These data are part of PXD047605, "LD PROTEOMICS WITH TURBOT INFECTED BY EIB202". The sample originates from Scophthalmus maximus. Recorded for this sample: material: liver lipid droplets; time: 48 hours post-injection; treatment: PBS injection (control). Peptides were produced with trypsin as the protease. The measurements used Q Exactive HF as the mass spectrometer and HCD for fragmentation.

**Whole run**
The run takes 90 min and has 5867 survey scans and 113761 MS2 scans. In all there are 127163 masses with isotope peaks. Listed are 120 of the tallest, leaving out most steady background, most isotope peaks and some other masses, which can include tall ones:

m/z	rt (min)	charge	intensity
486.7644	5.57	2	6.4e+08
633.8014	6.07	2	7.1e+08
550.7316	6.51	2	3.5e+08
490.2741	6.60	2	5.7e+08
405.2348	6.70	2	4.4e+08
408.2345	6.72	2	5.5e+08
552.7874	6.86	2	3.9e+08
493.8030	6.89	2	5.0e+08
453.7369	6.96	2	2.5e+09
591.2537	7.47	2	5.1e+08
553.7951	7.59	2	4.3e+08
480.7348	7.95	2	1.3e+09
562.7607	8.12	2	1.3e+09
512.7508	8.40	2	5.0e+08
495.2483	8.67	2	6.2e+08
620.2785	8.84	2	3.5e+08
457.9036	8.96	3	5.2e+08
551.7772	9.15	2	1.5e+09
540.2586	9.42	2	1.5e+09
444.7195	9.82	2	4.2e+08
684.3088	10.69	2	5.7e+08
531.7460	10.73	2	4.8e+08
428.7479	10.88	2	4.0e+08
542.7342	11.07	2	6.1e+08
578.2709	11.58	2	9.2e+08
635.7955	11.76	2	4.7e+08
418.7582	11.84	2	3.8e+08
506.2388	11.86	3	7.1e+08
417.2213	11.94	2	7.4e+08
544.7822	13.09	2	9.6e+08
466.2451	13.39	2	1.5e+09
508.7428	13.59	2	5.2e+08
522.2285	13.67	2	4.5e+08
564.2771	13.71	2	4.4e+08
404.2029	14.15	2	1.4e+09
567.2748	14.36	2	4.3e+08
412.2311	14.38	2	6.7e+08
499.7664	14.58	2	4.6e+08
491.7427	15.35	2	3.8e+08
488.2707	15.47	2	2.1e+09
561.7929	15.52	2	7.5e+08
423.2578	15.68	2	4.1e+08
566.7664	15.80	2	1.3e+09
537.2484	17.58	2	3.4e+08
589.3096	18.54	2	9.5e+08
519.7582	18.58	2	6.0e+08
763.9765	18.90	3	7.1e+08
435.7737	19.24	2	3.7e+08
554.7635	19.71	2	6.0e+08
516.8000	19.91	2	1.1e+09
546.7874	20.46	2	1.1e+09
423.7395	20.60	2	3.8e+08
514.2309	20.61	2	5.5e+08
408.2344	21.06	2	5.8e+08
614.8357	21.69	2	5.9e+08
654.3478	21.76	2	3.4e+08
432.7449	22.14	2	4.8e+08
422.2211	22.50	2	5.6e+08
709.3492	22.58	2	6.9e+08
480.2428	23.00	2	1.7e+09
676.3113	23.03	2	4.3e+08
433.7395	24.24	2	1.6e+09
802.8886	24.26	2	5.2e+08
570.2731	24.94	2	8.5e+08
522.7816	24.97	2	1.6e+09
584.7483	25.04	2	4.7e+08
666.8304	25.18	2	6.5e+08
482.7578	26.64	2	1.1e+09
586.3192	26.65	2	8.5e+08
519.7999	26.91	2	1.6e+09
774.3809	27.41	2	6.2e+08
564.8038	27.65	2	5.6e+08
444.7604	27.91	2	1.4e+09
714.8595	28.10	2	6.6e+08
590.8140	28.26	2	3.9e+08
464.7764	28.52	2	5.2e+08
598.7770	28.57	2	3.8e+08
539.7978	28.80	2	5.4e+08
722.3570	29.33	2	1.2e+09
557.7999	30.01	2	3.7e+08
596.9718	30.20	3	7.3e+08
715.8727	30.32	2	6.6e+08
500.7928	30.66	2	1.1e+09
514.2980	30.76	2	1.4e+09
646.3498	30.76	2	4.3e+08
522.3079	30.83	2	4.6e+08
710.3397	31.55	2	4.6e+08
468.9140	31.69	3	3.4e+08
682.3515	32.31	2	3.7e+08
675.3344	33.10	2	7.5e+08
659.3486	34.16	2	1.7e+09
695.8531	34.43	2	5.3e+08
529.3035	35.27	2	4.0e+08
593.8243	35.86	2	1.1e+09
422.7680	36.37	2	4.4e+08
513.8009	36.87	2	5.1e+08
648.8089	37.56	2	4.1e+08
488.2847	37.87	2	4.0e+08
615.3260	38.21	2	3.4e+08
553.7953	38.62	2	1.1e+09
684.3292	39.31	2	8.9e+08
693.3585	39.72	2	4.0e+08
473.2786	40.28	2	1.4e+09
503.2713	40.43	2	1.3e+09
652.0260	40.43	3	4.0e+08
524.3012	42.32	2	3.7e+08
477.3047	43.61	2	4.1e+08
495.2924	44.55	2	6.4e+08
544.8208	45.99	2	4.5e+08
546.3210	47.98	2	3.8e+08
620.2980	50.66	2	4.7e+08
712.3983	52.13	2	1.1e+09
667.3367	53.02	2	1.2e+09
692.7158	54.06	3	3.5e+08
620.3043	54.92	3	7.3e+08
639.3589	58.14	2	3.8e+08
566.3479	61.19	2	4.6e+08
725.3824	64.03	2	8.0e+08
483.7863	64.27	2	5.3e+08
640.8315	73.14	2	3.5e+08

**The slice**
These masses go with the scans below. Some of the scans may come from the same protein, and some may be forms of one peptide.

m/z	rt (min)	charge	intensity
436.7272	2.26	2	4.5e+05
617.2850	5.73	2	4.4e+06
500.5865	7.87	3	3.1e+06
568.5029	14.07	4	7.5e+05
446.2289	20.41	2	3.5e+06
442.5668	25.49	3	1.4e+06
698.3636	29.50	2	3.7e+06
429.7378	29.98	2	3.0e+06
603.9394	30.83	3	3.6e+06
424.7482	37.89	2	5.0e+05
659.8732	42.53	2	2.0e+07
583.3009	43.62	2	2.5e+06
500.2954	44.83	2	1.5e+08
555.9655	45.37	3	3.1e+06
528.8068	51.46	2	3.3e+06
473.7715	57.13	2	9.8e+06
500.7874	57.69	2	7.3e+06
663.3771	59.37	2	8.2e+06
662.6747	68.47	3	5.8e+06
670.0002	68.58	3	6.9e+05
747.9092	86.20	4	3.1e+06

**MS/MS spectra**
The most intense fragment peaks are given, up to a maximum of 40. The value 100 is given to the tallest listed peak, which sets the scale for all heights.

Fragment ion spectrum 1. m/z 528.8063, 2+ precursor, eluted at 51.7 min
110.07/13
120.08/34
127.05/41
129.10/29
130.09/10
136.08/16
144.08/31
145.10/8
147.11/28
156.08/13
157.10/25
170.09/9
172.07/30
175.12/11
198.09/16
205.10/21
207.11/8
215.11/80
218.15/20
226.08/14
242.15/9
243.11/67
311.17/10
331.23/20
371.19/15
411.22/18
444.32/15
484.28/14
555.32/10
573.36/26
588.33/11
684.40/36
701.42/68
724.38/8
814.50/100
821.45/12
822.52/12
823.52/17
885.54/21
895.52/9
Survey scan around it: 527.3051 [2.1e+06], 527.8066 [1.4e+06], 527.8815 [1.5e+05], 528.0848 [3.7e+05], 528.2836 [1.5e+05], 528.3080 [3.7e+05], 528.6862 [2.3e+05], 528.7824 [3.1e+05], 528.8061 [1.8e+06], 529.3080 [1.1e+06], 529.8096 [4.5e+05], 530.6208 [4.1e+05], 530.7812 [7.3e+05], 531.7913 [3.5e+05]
Best candidate: [+57.0215]-NALQELLAK, probability 80%; or anything else, probability 20%
Protein: 40S ribosomal protein S25 (RPS25, A0A8D2ZQE8), if the peptide is right
Annotated peaks:
mz,ion
129.10,y1-18
130.09,y1-17
144.08,a1
147.11,y1
172.07,b1
215.11,a2
218.15,y2
226.08,b2-17
242.15,int LQ
243.11,b2
331.23,y3
371.19,int LQE
444.32,y4
484.28,int LQEL
573.36,y5
684.40,y6-17
701.42,y6
814.50,y7
821.45,b7-18
885.54,y8

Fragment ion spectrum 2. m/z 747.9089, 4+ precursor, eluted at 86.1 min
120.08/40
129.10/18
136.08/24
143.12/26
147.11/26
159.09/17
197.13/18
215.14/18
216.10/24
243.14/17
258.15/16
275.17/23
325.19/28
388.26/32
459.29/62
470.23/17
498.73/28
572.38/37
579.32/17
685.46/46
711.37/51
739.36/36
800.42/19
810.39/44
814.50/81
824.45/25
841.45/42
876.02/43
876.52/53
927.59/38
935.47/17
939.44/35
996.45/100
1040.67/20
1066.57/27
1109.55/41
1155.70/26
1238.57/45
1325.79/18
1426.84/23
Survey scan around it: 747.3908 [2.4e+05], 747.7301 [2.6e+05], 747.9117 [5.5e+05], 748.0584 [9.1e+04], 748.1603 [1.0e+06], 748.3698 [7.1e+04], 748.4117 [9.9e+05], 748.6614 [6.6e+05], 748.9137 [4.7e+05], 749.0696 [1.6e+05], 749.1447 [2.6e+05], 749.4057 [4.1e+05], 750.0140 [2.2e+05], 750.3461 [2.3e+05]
Best candidate: AHVTLGC[+57.0215]AEGIEPVQTGLDLLEILALQK, probability 99%
Protein: 2',3'-cyclic-nucleotide 3'-phosphodiesterase (cnp, A0A8D3A4N8)
Annotated peaks:
mz,ion
129.10,y1-18
147.11,y1
197.13,int PV
215.14,int TL
243.14,int IE
258.15,y2-17
275.17,y2
325.19,int PVQ
388.26,y3
459.29,y4
470.23,b9^2+
498.73,b10^2+
572.38,y5
579.32,b6
685.46,y6
739.36,b7
810.39,b8
814.50,y7
876.02,y16^2+
876.52,y16^2+ M+1
927.59,y8
939.44,b9
996.45,b10
1040.67,y9
1109.55,b11
1155.70,y10
1238.57,b12
1325.79,y12
1426.84,y13

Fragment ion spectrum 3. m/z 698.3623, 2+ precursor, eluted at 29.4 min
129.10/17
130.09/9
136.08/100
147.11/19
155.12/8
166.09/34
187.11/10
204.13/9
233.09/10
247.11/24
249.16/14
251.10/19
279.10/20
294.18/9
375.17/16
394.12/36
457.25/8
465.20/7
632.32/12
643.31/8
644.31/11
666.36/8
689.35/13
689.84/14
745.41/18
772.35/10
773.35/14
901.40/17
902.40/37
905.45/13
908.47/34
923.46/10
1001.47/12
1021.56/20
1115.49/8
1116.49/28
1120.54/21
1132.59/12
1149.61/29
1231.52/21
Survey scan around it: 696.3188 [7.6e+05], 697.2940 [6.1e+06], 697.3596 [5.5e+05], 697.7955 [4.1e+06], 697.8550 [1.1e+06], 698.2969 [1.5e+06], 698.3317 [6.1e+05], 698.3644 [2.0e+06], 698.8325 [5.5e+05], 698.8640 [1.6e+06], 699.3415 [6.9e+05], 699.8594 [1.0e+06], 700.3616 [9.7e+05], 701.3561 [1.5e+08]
Best candidate: VM[+15.9949]QLYLEEQVK, probability 99%
Protein: Sorting nexin (snx9b, A0A8D3APB8)
Annotated peaks:
mz,ion
129.10,y1-18
130.09,y1-17
136.08,immonium Y
147.11,y1
247.11,b2
375.17,b3
632.32,y5
666.36,parent-64^2+
689.35,parent-18^2+
745.41,y6
908.47,y7
1021.56,y8
1132.59,y9-17
1149.61,y9

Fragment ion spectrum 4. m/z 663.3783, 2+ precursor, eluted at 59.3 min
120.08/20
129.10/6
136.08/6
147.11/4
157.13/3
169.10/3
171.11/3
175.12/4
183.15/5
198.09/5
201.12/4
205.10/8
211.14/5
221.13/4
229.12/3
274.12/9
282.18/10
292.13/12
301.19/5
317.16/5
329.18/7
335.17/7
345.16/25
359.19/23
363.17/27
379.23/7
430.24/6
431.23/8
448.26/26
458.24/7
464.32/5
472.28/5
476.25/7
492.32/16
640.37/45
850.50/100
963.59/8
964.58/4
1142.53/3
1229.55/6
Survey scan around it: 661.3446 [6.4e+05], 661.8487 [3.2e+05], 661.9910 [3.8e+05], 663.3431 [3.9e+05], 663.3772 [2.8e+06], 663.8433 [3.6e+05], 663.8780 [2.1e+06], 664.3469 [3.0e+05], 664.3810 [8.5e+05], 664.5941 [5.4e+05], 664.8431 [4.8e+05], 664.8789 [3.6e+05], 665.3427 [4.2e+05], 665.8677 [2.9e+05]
Best candidate: FGSAIPIPALPDK, probability 99%
Protein: Sorting nexin (snx9b, A0A8D3APB8)
Annotated peaks:
mz,ion
120.08,immonium F
129.10,y1-18
147.11,y1
169.10,int PA
183.15,int IP-28
205.10,b2
211.14,int IP
274.12,b3-18
282.18,int AIP
292.13,b3
329.18,int GSAI
335.17,a4
345.16,b4-18
359.19,y3
363.17,b4
379.23,int PIPA
448.26,a5
458.24,b5-18
472.28,y4
476.25,b5
492.32,int PIPAL
640.37,y6
850.50,y8
963.59,y9

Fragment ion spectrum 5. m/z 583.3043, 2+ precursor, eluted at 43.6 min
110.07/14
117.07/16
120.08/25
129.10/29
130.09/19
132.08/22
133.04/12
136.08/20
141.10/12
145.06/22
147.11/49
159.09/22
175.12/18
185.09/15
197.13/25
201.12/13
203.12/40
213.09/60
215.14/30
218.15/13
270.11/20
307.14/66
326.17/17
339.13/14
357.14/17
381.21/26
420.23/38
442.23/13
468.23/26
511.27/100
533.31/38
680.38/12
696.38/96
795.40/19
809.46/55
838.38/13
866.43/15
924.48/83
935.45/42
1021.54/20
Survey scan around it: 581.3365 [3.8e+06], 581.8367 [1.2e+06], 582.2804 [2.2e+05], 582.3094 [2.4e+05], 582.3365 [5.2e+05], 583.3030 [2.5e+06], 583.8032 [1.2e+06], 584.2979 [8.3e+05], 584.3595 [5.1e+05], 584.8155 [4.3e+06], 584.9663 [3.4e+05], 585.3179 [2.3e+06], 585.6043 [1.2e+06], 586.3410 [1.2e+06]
Best candidate: SGPDLYLLC[+57.0215]K, probability 90%
Protein: Sorting nexin (snx9b, A0A8D3APB8)
Annotated peaks:
mz,ion
117.07,a2
129.10,y1-18
130.09,y1-17
133.04,immonium C(cam)
136.08,immonium Y
145.06,b2
147.11,y1
185.09,int PD-28
213.09,int PD
270.11,int GPD
307.14,y2
326.17,int PDL
339.13,b4-18
357.14,b4
420.23,y3
511.27,y8^2+
533.31,y4
696.38,y5
809.46,y6
924.48,y7
1021.54,y8

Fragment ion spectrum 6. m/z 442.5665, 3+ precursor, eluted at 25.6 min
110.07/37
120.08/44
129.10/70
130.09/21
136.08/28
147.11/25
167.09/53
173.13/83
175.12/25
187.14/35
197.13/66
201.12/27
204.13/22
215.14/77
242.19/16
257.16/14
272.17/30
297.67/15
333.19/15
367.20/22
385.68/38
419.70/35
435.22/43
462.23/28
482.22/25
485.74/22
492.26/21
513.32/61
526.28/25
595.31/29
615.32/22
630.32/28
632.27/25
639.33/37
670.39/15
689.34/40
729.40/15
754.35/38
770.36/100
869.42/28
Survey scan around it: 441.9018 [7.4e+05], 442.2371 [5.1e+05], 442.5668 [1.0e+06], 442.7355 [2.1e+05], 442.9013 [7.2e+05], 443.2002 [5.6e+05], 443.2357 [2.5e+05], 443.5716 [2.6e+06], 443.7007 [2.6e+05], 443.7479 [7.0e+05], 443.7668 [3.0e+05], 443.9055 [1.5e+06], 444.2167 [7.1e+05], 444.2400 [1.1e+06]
Best candidate: EILTVGNEHWK, probability 99%
Protein: Sorting nexin (snx9b, A0A8D3APB8)
Annotated peaks:
mz,ion
110.07,immonium H
129.10,y1-18
130.09,y1-17
147.11,y1
215.14,a2
333.19,y2
385.68,y6^2+
435.22,y7^2+
485.74,y8^2+
770.36,y6
869.42,y7

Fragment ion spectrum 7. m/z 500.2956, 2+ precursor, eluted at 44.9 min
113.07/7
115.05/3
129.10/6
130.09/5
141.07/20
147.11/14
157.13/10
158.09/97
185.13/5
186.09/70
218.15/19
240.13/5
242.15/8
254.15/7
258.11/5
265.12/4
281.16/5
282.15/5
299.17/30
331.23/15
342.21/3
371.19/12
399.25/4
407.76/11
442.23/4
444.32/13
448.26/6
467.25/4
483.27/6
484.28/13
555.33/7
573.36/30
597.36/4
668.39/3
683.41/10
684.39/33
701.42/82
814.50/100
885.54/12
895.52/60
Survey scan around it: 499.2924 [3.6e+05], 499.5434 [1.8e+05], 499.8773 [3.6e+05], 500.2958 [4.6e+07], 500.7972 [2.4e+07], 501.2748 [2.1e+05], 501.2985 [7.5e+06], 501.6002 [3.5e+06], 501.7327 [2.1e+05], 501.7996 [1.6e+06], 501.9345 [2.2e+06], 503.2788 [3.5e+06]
Best candidate: NALQELLAK, probability 99%
Protein: 40S ribosomal protein S25 (RPS25, A0A8D2ZQE8)
Annotated peaks:
mz,ion
129.10,y1-18
130.09,y1-17
147.11,y1
157.13,int AL-28
158.09,a2
185.13,int AL
186.09,b2
218.15,y2
242.15,int LQ
258.11,int QE
281.16,b3-18
282.15,b3-17
299.17,b3
331.23,y3
342.21,y6-18^2+
371.19,int LQE
399.25,y7-17^2+
407.76,y7^2+
442.23,int ALQE
444.32,y4
484.28,int LQEL
573.36,y5
683.41,y6-18
684.39,y6-17
701.42,y6
814.50,y7
885.54,y8

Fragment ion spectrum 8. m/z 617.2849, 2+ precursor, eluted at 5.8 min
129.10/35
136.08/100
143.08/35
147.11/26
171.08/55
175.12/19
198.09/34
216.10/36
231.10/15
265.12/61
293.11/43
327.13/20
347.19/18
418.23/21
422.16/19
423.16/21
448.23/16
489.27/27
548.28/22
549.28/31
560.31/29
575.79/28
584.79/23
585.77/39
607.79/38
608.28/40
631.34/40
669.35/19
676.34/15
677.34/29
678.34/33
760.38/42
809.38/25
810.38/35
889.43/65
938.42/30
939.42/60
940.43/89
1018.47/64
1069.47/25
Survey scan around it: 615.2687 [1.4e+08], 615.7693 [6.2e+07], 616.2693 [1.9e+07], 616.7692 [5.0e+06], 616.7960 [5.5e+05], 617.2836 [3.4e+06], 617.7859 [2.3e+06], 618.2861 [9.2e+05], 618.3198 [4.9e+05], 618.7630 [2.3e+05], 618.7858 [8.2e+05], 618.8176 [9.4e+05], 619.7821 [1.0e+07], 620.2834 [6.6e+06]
Best candidate: [+57.0215]-GTEEEAAAAAEK, probability 50%; or anything else, probability 50%
Protein: 40S ribosomal protein S25 (RPS25, A0A8D2ZQE8), if the peptide is right
Annotated peaks:
mz,ion
129.10,y1-18
147.11,y1
198.09,b2-18
216.10,b2
327.13,b3-18
347.19,y3
418.23,y4
489.27,y5
560.31,y6
608.28,parent-18^2+
631.34,y7
760.38,y8
889.43,y9
1018.47,y10

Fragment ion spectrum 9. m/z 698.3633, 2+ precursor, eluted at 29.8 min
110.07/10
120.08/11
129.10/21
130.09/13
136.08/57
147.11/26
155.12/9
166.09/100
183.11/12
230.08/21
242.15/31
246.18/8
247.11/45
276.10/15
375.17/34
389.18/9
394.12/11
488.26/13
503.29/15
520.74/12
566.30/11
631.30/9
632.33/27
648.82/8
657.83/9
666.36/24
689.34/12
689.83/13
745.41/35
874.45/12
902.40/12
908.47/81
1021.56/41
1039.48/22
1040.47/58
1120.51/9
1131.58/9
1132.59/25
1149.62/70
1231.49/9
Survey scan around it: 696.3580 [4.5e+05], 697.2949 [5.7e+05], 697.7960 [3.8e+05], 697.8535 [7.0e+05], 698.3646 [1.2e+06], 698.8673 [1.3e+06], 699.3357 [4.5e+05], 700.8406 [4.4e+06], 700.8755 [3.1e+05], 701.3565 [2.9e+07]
Same precursor as scan 3 and at about the same time. Recurring here: that scan's b2, b3, y1, y5, y6, y7, y8 and y9.
Best candidate: VM[+15.9949]QLYLEEQVK, probability 99%
Protein: Sorting nexin (snx9b, A0A8D3APB8)
Annotated peaks:
mz,ion
129.10,y1-18
130.09,y1-17
136.08,immonium Y
147.11,y1
183.11,b2-64
242.15,int QL
246.18,y2
247.11,b2
375.17,b3
488.26,b4
503.29,y4
632.33,y5
648.82,y10^2+
666.36,parent-64^2+
745.41,y6
908.47,y7
1021.56,y8
1132.59,y9-17
1149.62,y9

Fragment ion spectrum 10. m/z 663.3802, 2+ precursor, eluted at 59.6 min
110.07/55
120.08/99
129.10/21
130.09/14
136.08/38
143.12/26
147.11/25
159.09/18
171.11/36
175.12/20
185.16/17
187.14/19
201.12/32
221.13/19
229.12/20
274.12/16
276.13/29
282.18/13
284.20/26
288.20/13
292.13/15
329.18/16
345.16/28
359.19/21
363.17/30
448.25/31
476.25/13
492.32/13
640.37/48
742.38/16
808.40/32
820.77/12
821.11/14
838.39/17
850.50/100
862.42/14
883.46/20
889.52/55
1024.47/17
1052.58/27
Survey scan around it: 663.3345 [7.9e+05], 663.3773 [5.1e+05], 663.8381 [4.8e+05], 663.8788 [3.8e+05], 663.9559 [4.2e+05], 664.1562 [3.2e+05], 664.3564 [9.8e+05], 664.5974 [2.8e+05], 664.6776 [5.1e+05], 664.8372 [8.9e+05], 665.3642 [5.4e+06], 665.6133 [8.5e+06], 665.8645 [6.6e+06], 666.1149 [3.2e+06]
Same precursor as scan 4 and at about the same time. Shared peaks include that scan's b3, b4, b5, y1, y3, y6 and y8.
Best candidate: FGSAIPIPALPDK, probability 99%
Protein: Sorting nexin (snx9b, A0A8D3APB8)
Annotated peaks:
mz,ion
120.08,immonium F
129.10,y1-18
130.09,y1-17
147.11,y1
274.12,b3-18
282.18,int AIP
292.13,b3
329.18,int GSAI
345.16,b4-18
359.19,y3
363.17,b4
448.25,a5
476.25,b5
492.32,int PIPAL
640.37,y6
850.50,y8

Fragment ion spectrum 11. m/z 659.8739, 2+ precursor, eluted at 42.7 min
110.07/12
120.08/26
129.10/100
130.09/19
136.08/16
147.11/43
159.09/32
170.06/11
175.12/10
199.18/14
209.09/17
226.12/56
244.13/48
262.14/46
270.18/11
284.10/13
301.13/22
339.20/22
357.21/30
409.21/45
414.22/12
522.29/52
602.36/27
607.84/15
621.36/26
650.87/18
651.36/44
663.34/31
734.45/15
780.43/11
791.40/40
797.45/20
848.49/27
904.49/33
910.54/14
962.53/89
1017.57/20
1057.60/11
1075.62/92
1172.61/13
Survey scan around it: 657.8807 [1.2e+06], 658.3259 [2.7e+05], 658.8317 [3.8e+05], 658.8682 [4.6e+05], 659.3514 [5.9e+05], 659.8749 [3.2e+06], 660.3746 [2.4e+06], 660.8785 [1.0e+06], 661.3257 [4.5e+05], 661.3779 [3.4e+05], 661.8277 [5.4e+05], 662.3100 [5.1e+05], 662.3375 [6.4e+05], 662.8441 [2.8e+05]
Best candidate: DKLNNLVLFDK, probability 99%
Protein: 40S ribosomal protein S25 (RPS25, A0A8D2ZQE8)
Annotated peaks:
mz,ion
120.08,immonium F
129.10,y1-18
130.09,y1-17
147.11,y1
226.12,b2-18
244.13,b2
262.14,y2
339.20,b3-18
357.21,b3
409.21,y3
522.29,y4
602.36,y10^2+
621.36,y5
650.87,parent-18^2+
651.36,parent-17^2+
734.45,y6
780.43,b7-17
797.45,b7
848.49,y7
910.54,b8
962.53,y8
1057.60,b9
1075.62,y9

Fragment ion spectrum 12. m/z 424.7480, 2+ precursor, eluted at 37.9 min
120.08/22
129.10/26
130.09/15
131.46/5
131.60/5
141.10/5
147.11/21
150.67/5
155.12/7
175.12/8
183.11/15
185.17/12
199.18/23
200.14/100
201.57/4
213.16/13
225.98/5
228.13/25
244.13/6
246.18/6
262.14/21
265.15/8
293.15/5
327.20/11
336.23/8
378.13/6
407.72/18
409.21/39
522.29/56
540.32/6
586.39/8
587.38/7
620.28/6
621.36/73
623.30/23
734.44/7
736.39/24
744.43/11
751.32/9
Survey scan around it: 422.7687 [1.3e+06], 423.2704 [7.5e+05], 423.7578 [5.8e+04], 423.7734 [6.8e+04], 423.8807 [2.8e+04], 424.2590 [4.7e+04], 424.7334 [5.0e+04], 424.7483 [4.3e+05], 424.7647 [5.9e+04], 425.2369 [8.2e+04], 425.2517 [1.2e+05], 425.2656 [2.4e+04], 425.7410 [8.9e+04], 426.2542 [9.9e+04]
Against scan 11, this peptide measures about 470.25 Da lighter. The peaks in common include scan 11's y1, y2, y3, y4, y5 and y6. Moved by the same mass: scan 11's b7 to 327.20 (b3 here).
Best candidate: NLVLFDK, probability 99%
Protein: 40S ribosomal protein S25 (RPS25, A0A8D2ZQE8)
Annotated peaks:
mz,ion
120.08,immonium F
129.10,y1-18
130.09,y1-17
147.11,y1
185.17,int LV-28
200.14,a2
213.16,int LV
228.13,b2
262.14,y2
327.20,b3
409.21,y3
522.29,y4
621.36,y5
734.44,y6

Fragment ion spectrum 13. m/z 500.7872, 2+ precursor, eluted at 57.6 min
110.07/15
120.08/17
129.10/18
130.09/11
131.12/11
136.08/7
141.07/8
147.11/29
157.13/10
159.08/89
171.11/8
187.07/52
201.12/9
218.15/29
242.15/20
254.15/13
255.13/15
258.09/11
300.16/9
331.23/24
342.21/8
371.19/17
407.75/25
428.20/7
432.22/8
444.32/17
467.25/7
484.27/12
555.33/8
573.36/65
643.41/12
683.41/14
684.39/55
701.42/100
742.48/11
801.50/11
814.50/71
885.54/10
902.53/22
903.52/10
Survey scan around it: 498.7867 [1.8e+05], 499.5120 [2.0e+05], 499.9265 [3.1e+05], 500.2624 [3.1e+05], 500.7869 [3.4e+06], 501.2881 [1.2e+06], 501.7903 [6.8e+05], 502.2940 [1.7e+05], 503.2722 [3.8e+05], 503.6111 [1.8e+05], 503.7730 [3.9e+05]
Relative to scan 7, the neutral mass is about 0.98 Da heavier. Shared peaks include scan 7's y2, y3, y4, y5, y6, y7, y7^2+ and y8. Moved by the same mass: that scan's b2 to 187.07, b3 to 300.16.
Best candidate: N[+0.9840]ALQELLAK, probability 99%
Protein: 40S ribosomal protein S25 (RPS25, A0A8D2ZQE8)
Annotated peaks:
mz,ion
129.10,y1-18
130.09,y1-17
147.11,y1
159.08,a2
187.07,b2
201.12,y2-17
218.15,y2
242.15,int LQ
300.16,b3
331.23,y3
342.21,y6-18^2+
371.19,int LQE
407.75,y7^2+
444.32,y4
573.36,y5
683.41,y6-18
684.39,y6-17
701.42,y6
814.50,y7
885.54,y8

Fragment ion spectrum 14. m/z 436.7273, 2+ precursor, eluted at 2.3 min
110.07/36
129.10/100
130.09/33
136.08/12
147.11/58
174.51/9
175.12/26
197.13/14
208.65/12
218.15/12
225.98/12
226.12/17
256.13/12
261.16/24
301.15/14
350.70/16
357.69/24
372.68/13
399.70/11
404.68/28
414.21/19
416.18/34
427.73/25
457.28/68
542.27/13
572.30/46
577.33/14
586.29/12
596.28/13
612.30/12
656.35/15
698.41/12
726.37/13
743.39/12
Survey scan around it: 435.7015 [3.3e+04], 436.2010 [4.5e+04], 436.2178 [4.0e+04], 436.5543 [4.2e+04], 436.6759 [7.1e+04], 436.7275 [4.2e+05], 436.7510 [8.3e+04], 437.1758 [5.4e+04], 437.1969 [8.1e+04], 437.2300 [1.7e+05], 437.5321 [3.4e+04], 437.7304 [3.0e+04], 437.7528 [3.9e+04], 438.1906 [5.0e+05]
Best candidate: [+57.0215]-DKDPVNK, probability 80%; or D[+57.0215]KDPVNK, probability 5%; or anything else, probability 15%
Protein: 40S ribosomal protein S25 (RPS25, A0A8D2ZQE8)
Annotated peaks (best match):
mz,ion
129.10,y1-18
130.09,y1-17
147.11,y1
197.13,int PV
261.16,y2
301.15,b2
350.70,y6^2+
416.18,b3
457.28,y4
572.30,y5
612.30,b5

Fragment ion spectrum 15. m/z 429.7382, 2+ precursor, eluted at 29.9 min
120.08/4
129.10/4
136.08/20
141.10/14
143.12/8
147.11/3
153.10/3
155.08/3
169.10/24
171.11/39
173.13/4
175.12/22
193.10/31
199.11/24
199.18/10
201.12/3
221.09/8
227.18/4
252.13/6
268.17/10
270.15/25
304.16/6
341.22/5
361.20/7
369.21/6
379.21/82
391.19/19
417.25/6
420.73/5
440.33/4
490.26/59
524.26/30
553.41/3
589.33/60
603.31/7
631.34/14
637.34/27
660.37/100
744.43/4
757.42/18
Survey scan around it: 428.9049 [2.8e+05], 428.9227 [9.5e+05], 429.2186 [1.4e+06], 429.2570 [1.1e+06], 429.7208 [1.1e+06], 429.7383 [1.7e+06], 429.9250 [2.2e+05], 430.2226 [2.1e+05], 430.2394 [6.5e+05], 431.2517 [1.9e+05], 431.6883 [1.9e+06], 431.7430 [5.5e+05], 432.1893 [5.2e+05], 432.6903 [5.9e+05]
Best candidate: TPAVVSER, probability 99%
Protein: 40S ribosomal protein S25 (RPS25, A0A8D2ZQE8)
Annotated peaks:
mz,ion
141.10,int PA-28
169.10,int PA
171.11,a2
175.12,y1
199.11,b2
252.13,b3-18
268.17,int PAV
270.15,b3
304.16,y2
341.22,a4
369.21,b4
379.21,y7^2+
391.19,y3
420.73,parent-18^2+
490.26,y4
589.33,y5
660.37,y6
757.42,y7

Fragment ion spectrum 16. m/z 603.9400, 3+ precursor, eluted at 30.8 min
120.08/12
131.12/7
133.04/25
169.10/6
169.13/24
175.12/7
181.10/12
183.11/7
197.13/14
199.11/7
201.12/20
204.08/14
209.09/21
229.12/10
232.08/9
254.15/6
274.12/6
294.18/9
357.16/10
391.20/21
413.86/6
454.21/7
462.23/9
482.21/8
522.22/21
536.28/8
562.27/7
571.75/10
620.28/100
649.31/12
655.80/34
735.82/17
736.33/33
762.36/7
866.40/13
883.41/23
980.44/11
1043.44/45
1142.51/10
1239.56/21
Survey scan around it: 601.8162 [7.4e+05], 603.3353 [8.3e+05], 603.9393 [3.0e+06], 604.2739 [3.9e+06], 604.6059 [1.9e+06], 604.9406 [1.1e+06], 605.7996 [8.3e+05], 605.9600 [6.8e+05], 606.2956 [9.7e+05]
Best candidate: EPIC[+57.0215]APVC[+57.0215]FSSHYSR, probability 99%
Protein: 2',3'-cyclic-nucleotide 3'-phosphodiesterase (cnp, A0A8D3A4N8)
Annotated peaks:
mz,ion
120.08,immonium F
133.04,immonium C(cam)
169.10,int AP
169.13,int PV-28
175.12,y1
197.13,int PV
199.11,a2
204.08,int C[+57.0215]A-28
209.09,b2-18
232.08,int C[+57.0215]A
274.12,int IC[+57.0215]
357.16,int PVC[+57.0215]
482.21,b4-18
522.22,y8^2+
562.27,y4
571.75,y9^2+
620.28,y10^2+
649.31,y5
655.80,y11^2+
735.82,y12^2+
736.33,y6
883.41,y7
1043.44,y8
1142.51,y9
1239.56,y10

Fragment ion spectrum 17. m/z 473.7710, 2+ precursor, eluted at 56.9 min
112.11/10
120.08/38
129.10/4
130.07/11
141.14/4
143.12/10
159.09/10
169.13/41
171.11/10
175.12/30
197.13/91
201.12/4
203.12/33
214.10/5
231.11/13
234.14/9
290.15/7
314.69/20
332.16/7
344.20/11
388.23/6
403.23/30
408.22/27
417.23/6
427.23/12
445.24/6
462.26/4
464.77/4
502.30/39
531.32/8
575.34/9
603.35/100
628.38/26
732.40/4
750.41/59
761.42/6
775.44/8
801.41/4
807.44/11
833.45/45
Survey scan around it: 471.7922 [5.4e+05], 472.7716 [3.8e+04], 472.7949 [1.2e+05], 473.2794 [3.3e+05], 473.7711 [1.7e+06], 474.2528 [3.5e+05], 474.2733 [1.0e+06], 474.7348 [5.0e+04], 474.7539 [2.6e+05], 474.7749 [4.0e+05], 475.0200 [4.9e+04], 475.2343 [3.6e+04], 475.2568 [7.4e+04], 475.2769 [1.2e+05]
Best candidate: GKTTGVDIR, probability 65%; or anything else, probability 35%
Protein: Rho guanine nucleotide exchange factor 5-like (F2P81_002034, A0A6A4TJX8), if the peptide is right
Annotated peaks:
mz,ion
175.12,y1
403.23,y3
427.23,b5-18
445.24,b5
464.77,parent-18^2+
502.30,y4
761.42,y7

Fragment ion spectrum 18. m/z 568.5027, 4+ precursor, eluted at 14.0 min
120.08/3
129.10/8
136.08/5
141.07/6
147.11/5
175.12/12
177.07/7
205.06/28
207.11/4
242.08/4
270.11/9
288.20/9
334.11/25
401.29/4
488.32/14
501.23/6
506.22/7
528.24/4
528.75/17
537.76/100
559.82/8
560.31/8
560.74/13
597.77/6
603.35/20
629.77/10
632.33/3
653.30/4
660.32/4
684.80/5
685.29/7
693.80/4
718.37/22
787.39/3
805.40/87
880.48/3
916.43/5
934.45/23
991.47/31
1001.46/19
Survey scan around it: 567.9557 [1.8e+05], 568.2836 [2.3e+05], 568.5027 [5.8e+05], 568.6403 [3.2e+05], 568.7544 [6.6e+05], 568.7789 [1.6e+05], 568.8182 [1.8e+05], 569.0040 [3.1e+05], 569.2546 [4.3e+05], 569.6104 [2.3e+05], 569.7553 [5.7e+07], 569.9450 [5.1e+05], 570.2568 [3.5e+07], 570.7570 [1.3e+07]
Best candidate: VSTM[+15.9949]SYSLQAEM[+15.9949]NHFHSNR, probability 90%
Protein: Sorting nexin (snx9b, A0A8D3APB8)
Annotated peaks:
mz,ion
120.08,immonium F
136.08,immonium Y
175.12,y1
597.77,y10-64^2+
629.77,y10^2+
660.32,y5
685.29,b6
693.80,y11^2+

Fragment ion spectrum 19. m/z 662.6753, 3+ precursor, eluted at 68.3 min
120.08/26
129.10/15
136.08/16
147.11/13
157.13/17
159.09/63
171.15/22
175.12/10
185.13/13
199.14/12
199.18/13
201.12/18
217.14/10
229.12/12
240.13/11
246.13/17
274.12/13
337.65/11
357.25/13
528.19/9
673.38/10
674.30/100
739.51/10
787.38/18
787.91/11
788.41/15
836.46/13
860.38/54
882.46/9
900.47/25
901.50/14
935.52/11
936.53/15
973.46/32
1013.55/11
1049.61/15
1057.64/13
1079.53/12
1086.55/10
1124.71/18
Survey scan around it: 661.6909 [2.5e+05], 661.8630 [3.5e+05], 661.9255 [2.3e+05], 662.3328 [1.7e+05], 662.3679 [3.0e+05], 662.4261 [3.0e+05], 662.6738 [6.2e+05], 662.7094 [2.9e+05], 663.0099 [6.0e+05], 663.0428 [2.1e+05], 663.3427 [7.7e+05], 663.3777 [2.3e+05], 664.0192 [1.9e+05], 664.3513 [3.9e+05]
Best candidate: VSLTEEQLLLWPDDAEK, probability 90%
Protein: 2',3'-cyclic-nucleotide 3'-phosphodiesterase (cnp, A0A8D3A4N8)
Annotated peaks:
mz,ion
129.10,y1-18
147.11,y1
159.09,immonium W
201.12,int SL
337.65,y6^2+
528.19,int PDDAE
674.30,y6
787.38,b7
860.38,y7
882.46,b8-18
900.47,b8
973.46,y8
1013.55,b9
1086.55,y9

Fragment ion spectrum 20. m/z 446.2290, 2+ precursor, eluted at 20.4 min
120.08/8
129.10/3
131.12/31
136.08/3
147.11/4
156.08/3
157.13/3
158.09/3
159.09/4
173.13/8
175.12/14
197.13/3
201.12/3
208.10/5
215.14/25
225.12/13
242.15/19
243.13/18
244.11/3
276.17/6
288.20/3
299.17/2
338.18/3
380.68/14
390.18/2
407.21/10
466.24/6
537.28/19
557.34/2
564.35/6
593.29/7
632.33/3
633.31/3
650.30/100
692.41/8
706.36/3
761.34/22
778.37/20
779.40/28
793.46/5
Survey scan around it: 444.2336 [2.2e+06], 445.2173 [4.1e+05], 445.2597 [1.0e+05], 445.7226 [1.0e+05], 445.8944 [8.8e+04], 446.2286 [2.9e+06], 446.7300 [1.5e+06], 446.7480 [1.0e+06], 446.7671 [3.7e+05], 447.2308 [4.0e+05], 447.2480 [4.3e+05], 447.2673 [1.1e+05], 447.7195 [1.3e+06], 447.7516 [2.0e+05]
Best candidate: LQGWMTR, probability 99%
Protein: Sorting nexin (snx9b, A0A8D3APB8)
Annotated peaks:
mz,ion
158.09,y1-17
159.09,immonium W
175.12,y1
225.12,b2-17
242.15,b2
244.11,int GW
276.17,y2
299.17,b3
380.68,y6-18^2+
390.18,y3-17
407.21,y3
593.29,y4
650.30,y5
761.34,y6-17
778.37,y6

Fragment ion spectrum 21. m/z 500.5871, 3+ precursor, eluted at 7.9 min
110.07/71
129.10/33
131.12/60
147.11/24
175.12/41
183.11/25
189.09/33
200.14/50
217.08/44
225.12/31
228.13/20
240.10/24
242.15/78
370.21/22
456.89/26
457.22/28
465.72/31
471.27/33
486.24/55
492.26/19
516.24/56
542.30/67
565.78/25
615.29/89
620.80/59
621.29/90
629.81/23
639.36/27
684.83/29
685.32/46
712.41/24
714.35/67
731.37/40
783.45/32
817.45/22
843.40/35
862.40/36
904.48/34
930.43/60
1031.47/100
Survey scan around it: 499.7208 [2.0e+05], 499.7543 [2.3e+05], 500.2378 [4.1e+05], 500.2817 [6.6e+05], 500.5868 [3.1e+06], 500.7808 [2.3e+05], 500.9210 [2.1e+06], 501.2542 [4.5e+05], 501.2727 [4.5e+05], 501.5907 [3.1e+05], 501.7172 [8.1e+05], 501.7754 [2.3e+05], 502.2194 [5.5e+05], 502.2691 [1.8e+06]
Best candidate: IQQVTSEVESHSR, probability 99%
Protein: Putative THO complex subunit 4-like isoform 2 (SMAX5B_001909, A0A2U9BQ23)
Annotated peaks:
mz,ion
110.07,immonium H
175.12,y1
189.09,int TS
200.14,int QV-28
217.08,int SE
225.12,b2-17
228.13,int QV
242.15,b2
370.21,b3
465.72,y8^2+
486.24,y4
516.24,y9^2+
565.78,y10^2+
615.29,y5
620.80,y11-18^2+
621.29,y11-17^2+
629.81,y11^2+
684.83,y12-18^2+
685.32,y12-17^2+
714.35,y6
843.40,y7
930.43,y8
1031.47,y9

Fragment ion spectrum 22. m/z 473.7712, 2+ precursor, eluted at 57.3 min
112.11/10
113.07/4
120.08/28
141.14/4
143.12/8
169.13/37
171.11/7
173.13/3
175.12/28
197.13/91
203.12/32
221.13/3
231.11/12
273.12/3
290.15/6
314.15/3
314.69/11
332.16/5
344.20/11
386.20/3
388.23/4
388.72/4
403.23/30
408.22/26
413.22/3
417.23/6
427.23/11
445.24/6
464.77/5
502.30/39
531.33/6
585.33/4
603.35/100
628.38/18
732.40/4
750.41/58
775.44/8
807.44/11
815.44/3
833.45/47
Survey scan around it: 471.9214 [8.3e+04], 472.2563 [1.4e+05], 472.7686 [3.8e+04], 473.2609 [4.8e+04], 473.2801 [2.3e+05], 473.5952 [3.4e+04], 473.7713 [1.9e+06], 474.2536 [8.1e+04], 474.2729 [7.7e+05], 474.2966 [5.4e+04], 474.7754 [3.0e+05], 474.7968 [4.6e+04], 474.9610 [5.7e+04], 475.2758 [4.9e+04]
Best candidate: GKTTGVDIR, probability 30%; or GKTTGVIDR, probability 5%; or anything else, probability 65%
Protein: Rho guanine nucleotide exchange factor 5-like (F2P81_002034, A0A6A4TJX8), if the peptide is right
Annotated peaks (best match):
mz,ion
175.12,y1
386.20,y3-17
403.23,y3
427.23,b5-18
445.24,b5
464.77,parent-18^2+
502.30,y4

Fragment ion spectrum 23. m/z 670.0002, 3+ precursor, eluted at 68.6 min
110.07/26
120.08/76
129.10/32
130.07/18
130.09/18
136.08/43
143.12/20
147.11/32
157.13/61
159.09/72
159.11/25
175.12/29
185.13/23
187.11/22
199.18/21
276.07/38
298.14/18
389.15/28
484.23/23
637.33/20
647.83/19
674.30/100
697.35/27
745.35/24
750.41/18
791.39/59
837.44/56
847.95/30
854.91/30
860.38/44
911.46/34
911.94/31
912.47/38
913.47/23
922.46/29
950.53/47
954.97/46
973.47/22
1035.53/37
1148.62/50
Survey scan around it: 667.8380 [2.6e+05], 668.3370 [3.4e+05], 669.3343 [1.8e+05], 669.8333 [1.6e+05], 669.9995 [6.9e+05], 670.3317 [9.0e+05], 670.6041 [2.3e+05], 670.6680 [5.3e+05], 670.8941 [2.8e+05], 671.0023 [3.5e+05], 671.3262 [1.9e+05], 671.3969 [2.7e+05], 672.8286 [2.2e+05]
Relative to scan 19, the neutral mass is about 21.97 Da heavier. Recurring here: that scan's y1, y6, y7 and y8. Moved by the same mass: scan 19's b9 to 1035.53.
Best candidate: VSLTEEQLLLWPDDAEK, carrying a sodium ion in place of a proton (+21.982 Da) at an undetermined site, probability 90%
Protein: 2',3'-cyclic-nucleotide 3'-phosphodiesterase (cnp, A0A8D3A4N8)
Annotated peaks:
mz,ion
129.10,y1-18
130.07,y2-17^2+
130.09,y1-17
147.11,y1
159.09,immonium W
159.11,a2
187.11,b2
674.30,y6
854.91,y14^2+
860.38,y7
911.46,y15^2+
922.46,b8
954.97,y16^2+
973.47,y8
1035.53,b9
1148.62,b10

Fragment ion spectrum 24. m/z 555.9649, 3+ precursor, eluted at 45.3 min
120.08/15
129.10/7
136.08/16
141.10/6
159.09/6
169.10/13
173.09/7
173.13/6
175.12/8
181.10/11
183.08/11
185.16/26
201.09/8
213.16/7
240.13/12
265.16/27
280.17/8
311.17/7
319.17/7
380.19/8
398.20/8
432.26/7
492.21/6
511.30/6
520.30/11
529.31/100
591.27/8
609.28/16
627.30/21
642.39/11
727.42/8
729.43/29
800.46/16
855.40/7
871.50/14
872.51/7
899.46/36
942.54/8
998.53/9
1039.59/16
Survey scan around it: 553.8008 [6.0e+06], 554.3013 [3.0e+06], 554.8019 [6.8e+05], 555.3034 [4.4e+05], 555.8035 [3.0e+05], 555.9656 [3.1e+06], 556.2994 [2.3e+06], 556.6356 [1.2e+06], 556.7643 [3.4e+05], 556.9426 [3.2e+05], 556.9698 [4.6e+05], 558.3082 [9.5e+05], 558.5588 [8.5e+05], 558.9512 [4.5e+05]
Best candidate: EAEPTVPAAASLPLGSR, probability 99%
Protein: 2',3'-cyclic-nucleotide 3'-phosphodiesterase (cnp, A0A8D3A4N8)
Annotated peaks:
mz,ion
141.10,int PA-28
169.10,int PA
173.09,a2
175.12,y1
183.08,b2-18
201.09,b2
240.13,int PAA
265.16,y5^2+
311.17,int PAAA
319.17,y3
432.26,y4
511.30,y5-18
520.30,y11^2+
529.31,y5
609.28,b6-18
627.30,b6
642.39,y6
729.43,y7
800.46,y8
871.50,y9
942.54,y10
1039.59,y11

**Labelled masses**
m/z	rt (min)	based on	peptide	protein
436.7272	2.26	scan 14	[+57.0215]-DKDPVNK (site uncertain)	RPS25
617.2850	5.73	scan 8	[+57.0215]-GTEEEAAAAAEK (only a guess)	RPS25, if the peptide is right
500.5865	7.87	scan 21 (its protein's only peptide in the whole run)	IQQVTSEVESHSR	Putative THO complex subunit 4-like isoform 2 (A0A2U9BQ23) (rests on one peptide)
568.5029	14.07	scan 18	VSTM[+15.9949]SYSLQAEM[+15.9949]NHFHSNR	snx9b
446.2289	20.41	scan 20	LQGWMTR	snx9b
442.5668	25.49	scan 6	EILTVGNEHWK	snx9b
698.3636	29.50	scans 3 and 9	VM[+15.9949]QLYLEEQVK	snx9b
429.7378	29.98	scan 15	TPAVVSER	RPS25
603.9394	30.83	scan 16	EPIC[+57.0215]APVC[+57.0215]FSSHYSR	cnp
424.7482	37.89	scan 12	NLVLFDK	RPS25
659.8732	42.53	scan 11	DKLNNLVLFDK	RPS25
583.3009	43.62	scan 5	SGPDLYLLC[+57.0215]K	snx9b
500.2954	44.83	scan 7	NALQELLAK	RPS25
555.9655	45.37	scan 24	EAEPTVPAAASLPLGSR	cnp
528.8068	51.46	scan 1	[+57.0215]-NALQELLAK (uncertain)	RPS25, if the peptide is right
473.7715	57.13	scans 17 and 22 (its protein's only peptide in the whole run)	GKTTGVDIR (uncertain)	Rho guanine nucleotide exchange factor 5-like (A0A6A4TJX8), if the peptide is right (rests on one peptide)
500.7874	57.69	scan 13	N[+0.9840]ALQELLAK	RPS25
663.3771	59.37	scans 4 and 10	FGSAIPIPALPDK	snx9b
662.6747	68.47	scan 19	VSLTEEQLLLWPDDAEK	cnp
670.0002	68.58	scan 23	VSLTEEQLLLWPDDAEK, carrying a sodium ion in place of a proton (+21.982 Da) at an undetermined site	cnp
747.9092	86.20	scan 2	AHVTLGC[+57.0215]AEGIEPVQTGLDLLEILALQK	cnp

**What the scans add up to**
- Scans 2, 16, 19, 23 and 24: 4 peptides of 2',3'-cyclic-nucleotide 3'-phosphodiesterase (cnp, A0A8D3A4N8). These scans cover residues 641-702 and 732-746 of its 767 residues.
- Scans 3, 4, 5, 6, 9, 10, 18 and 20: 6 peptides of Sorting nexin (snx9b, A0A8D3APB8). These scans cover residues 249-258, 336-348, 366-372, 450-460, 576-594 and 601-611 of its 630 residues.
- Scans 7, 11, 12, 13, 14 and 15: 5 peptides of 40S ribosomal protein S25 (RPS25, A0A8D2ZQE8). These scans cover residues 24-30, 47-57, 74-81 and 91-99 of its 132 residues. Scans 1 and 8 may belong here too.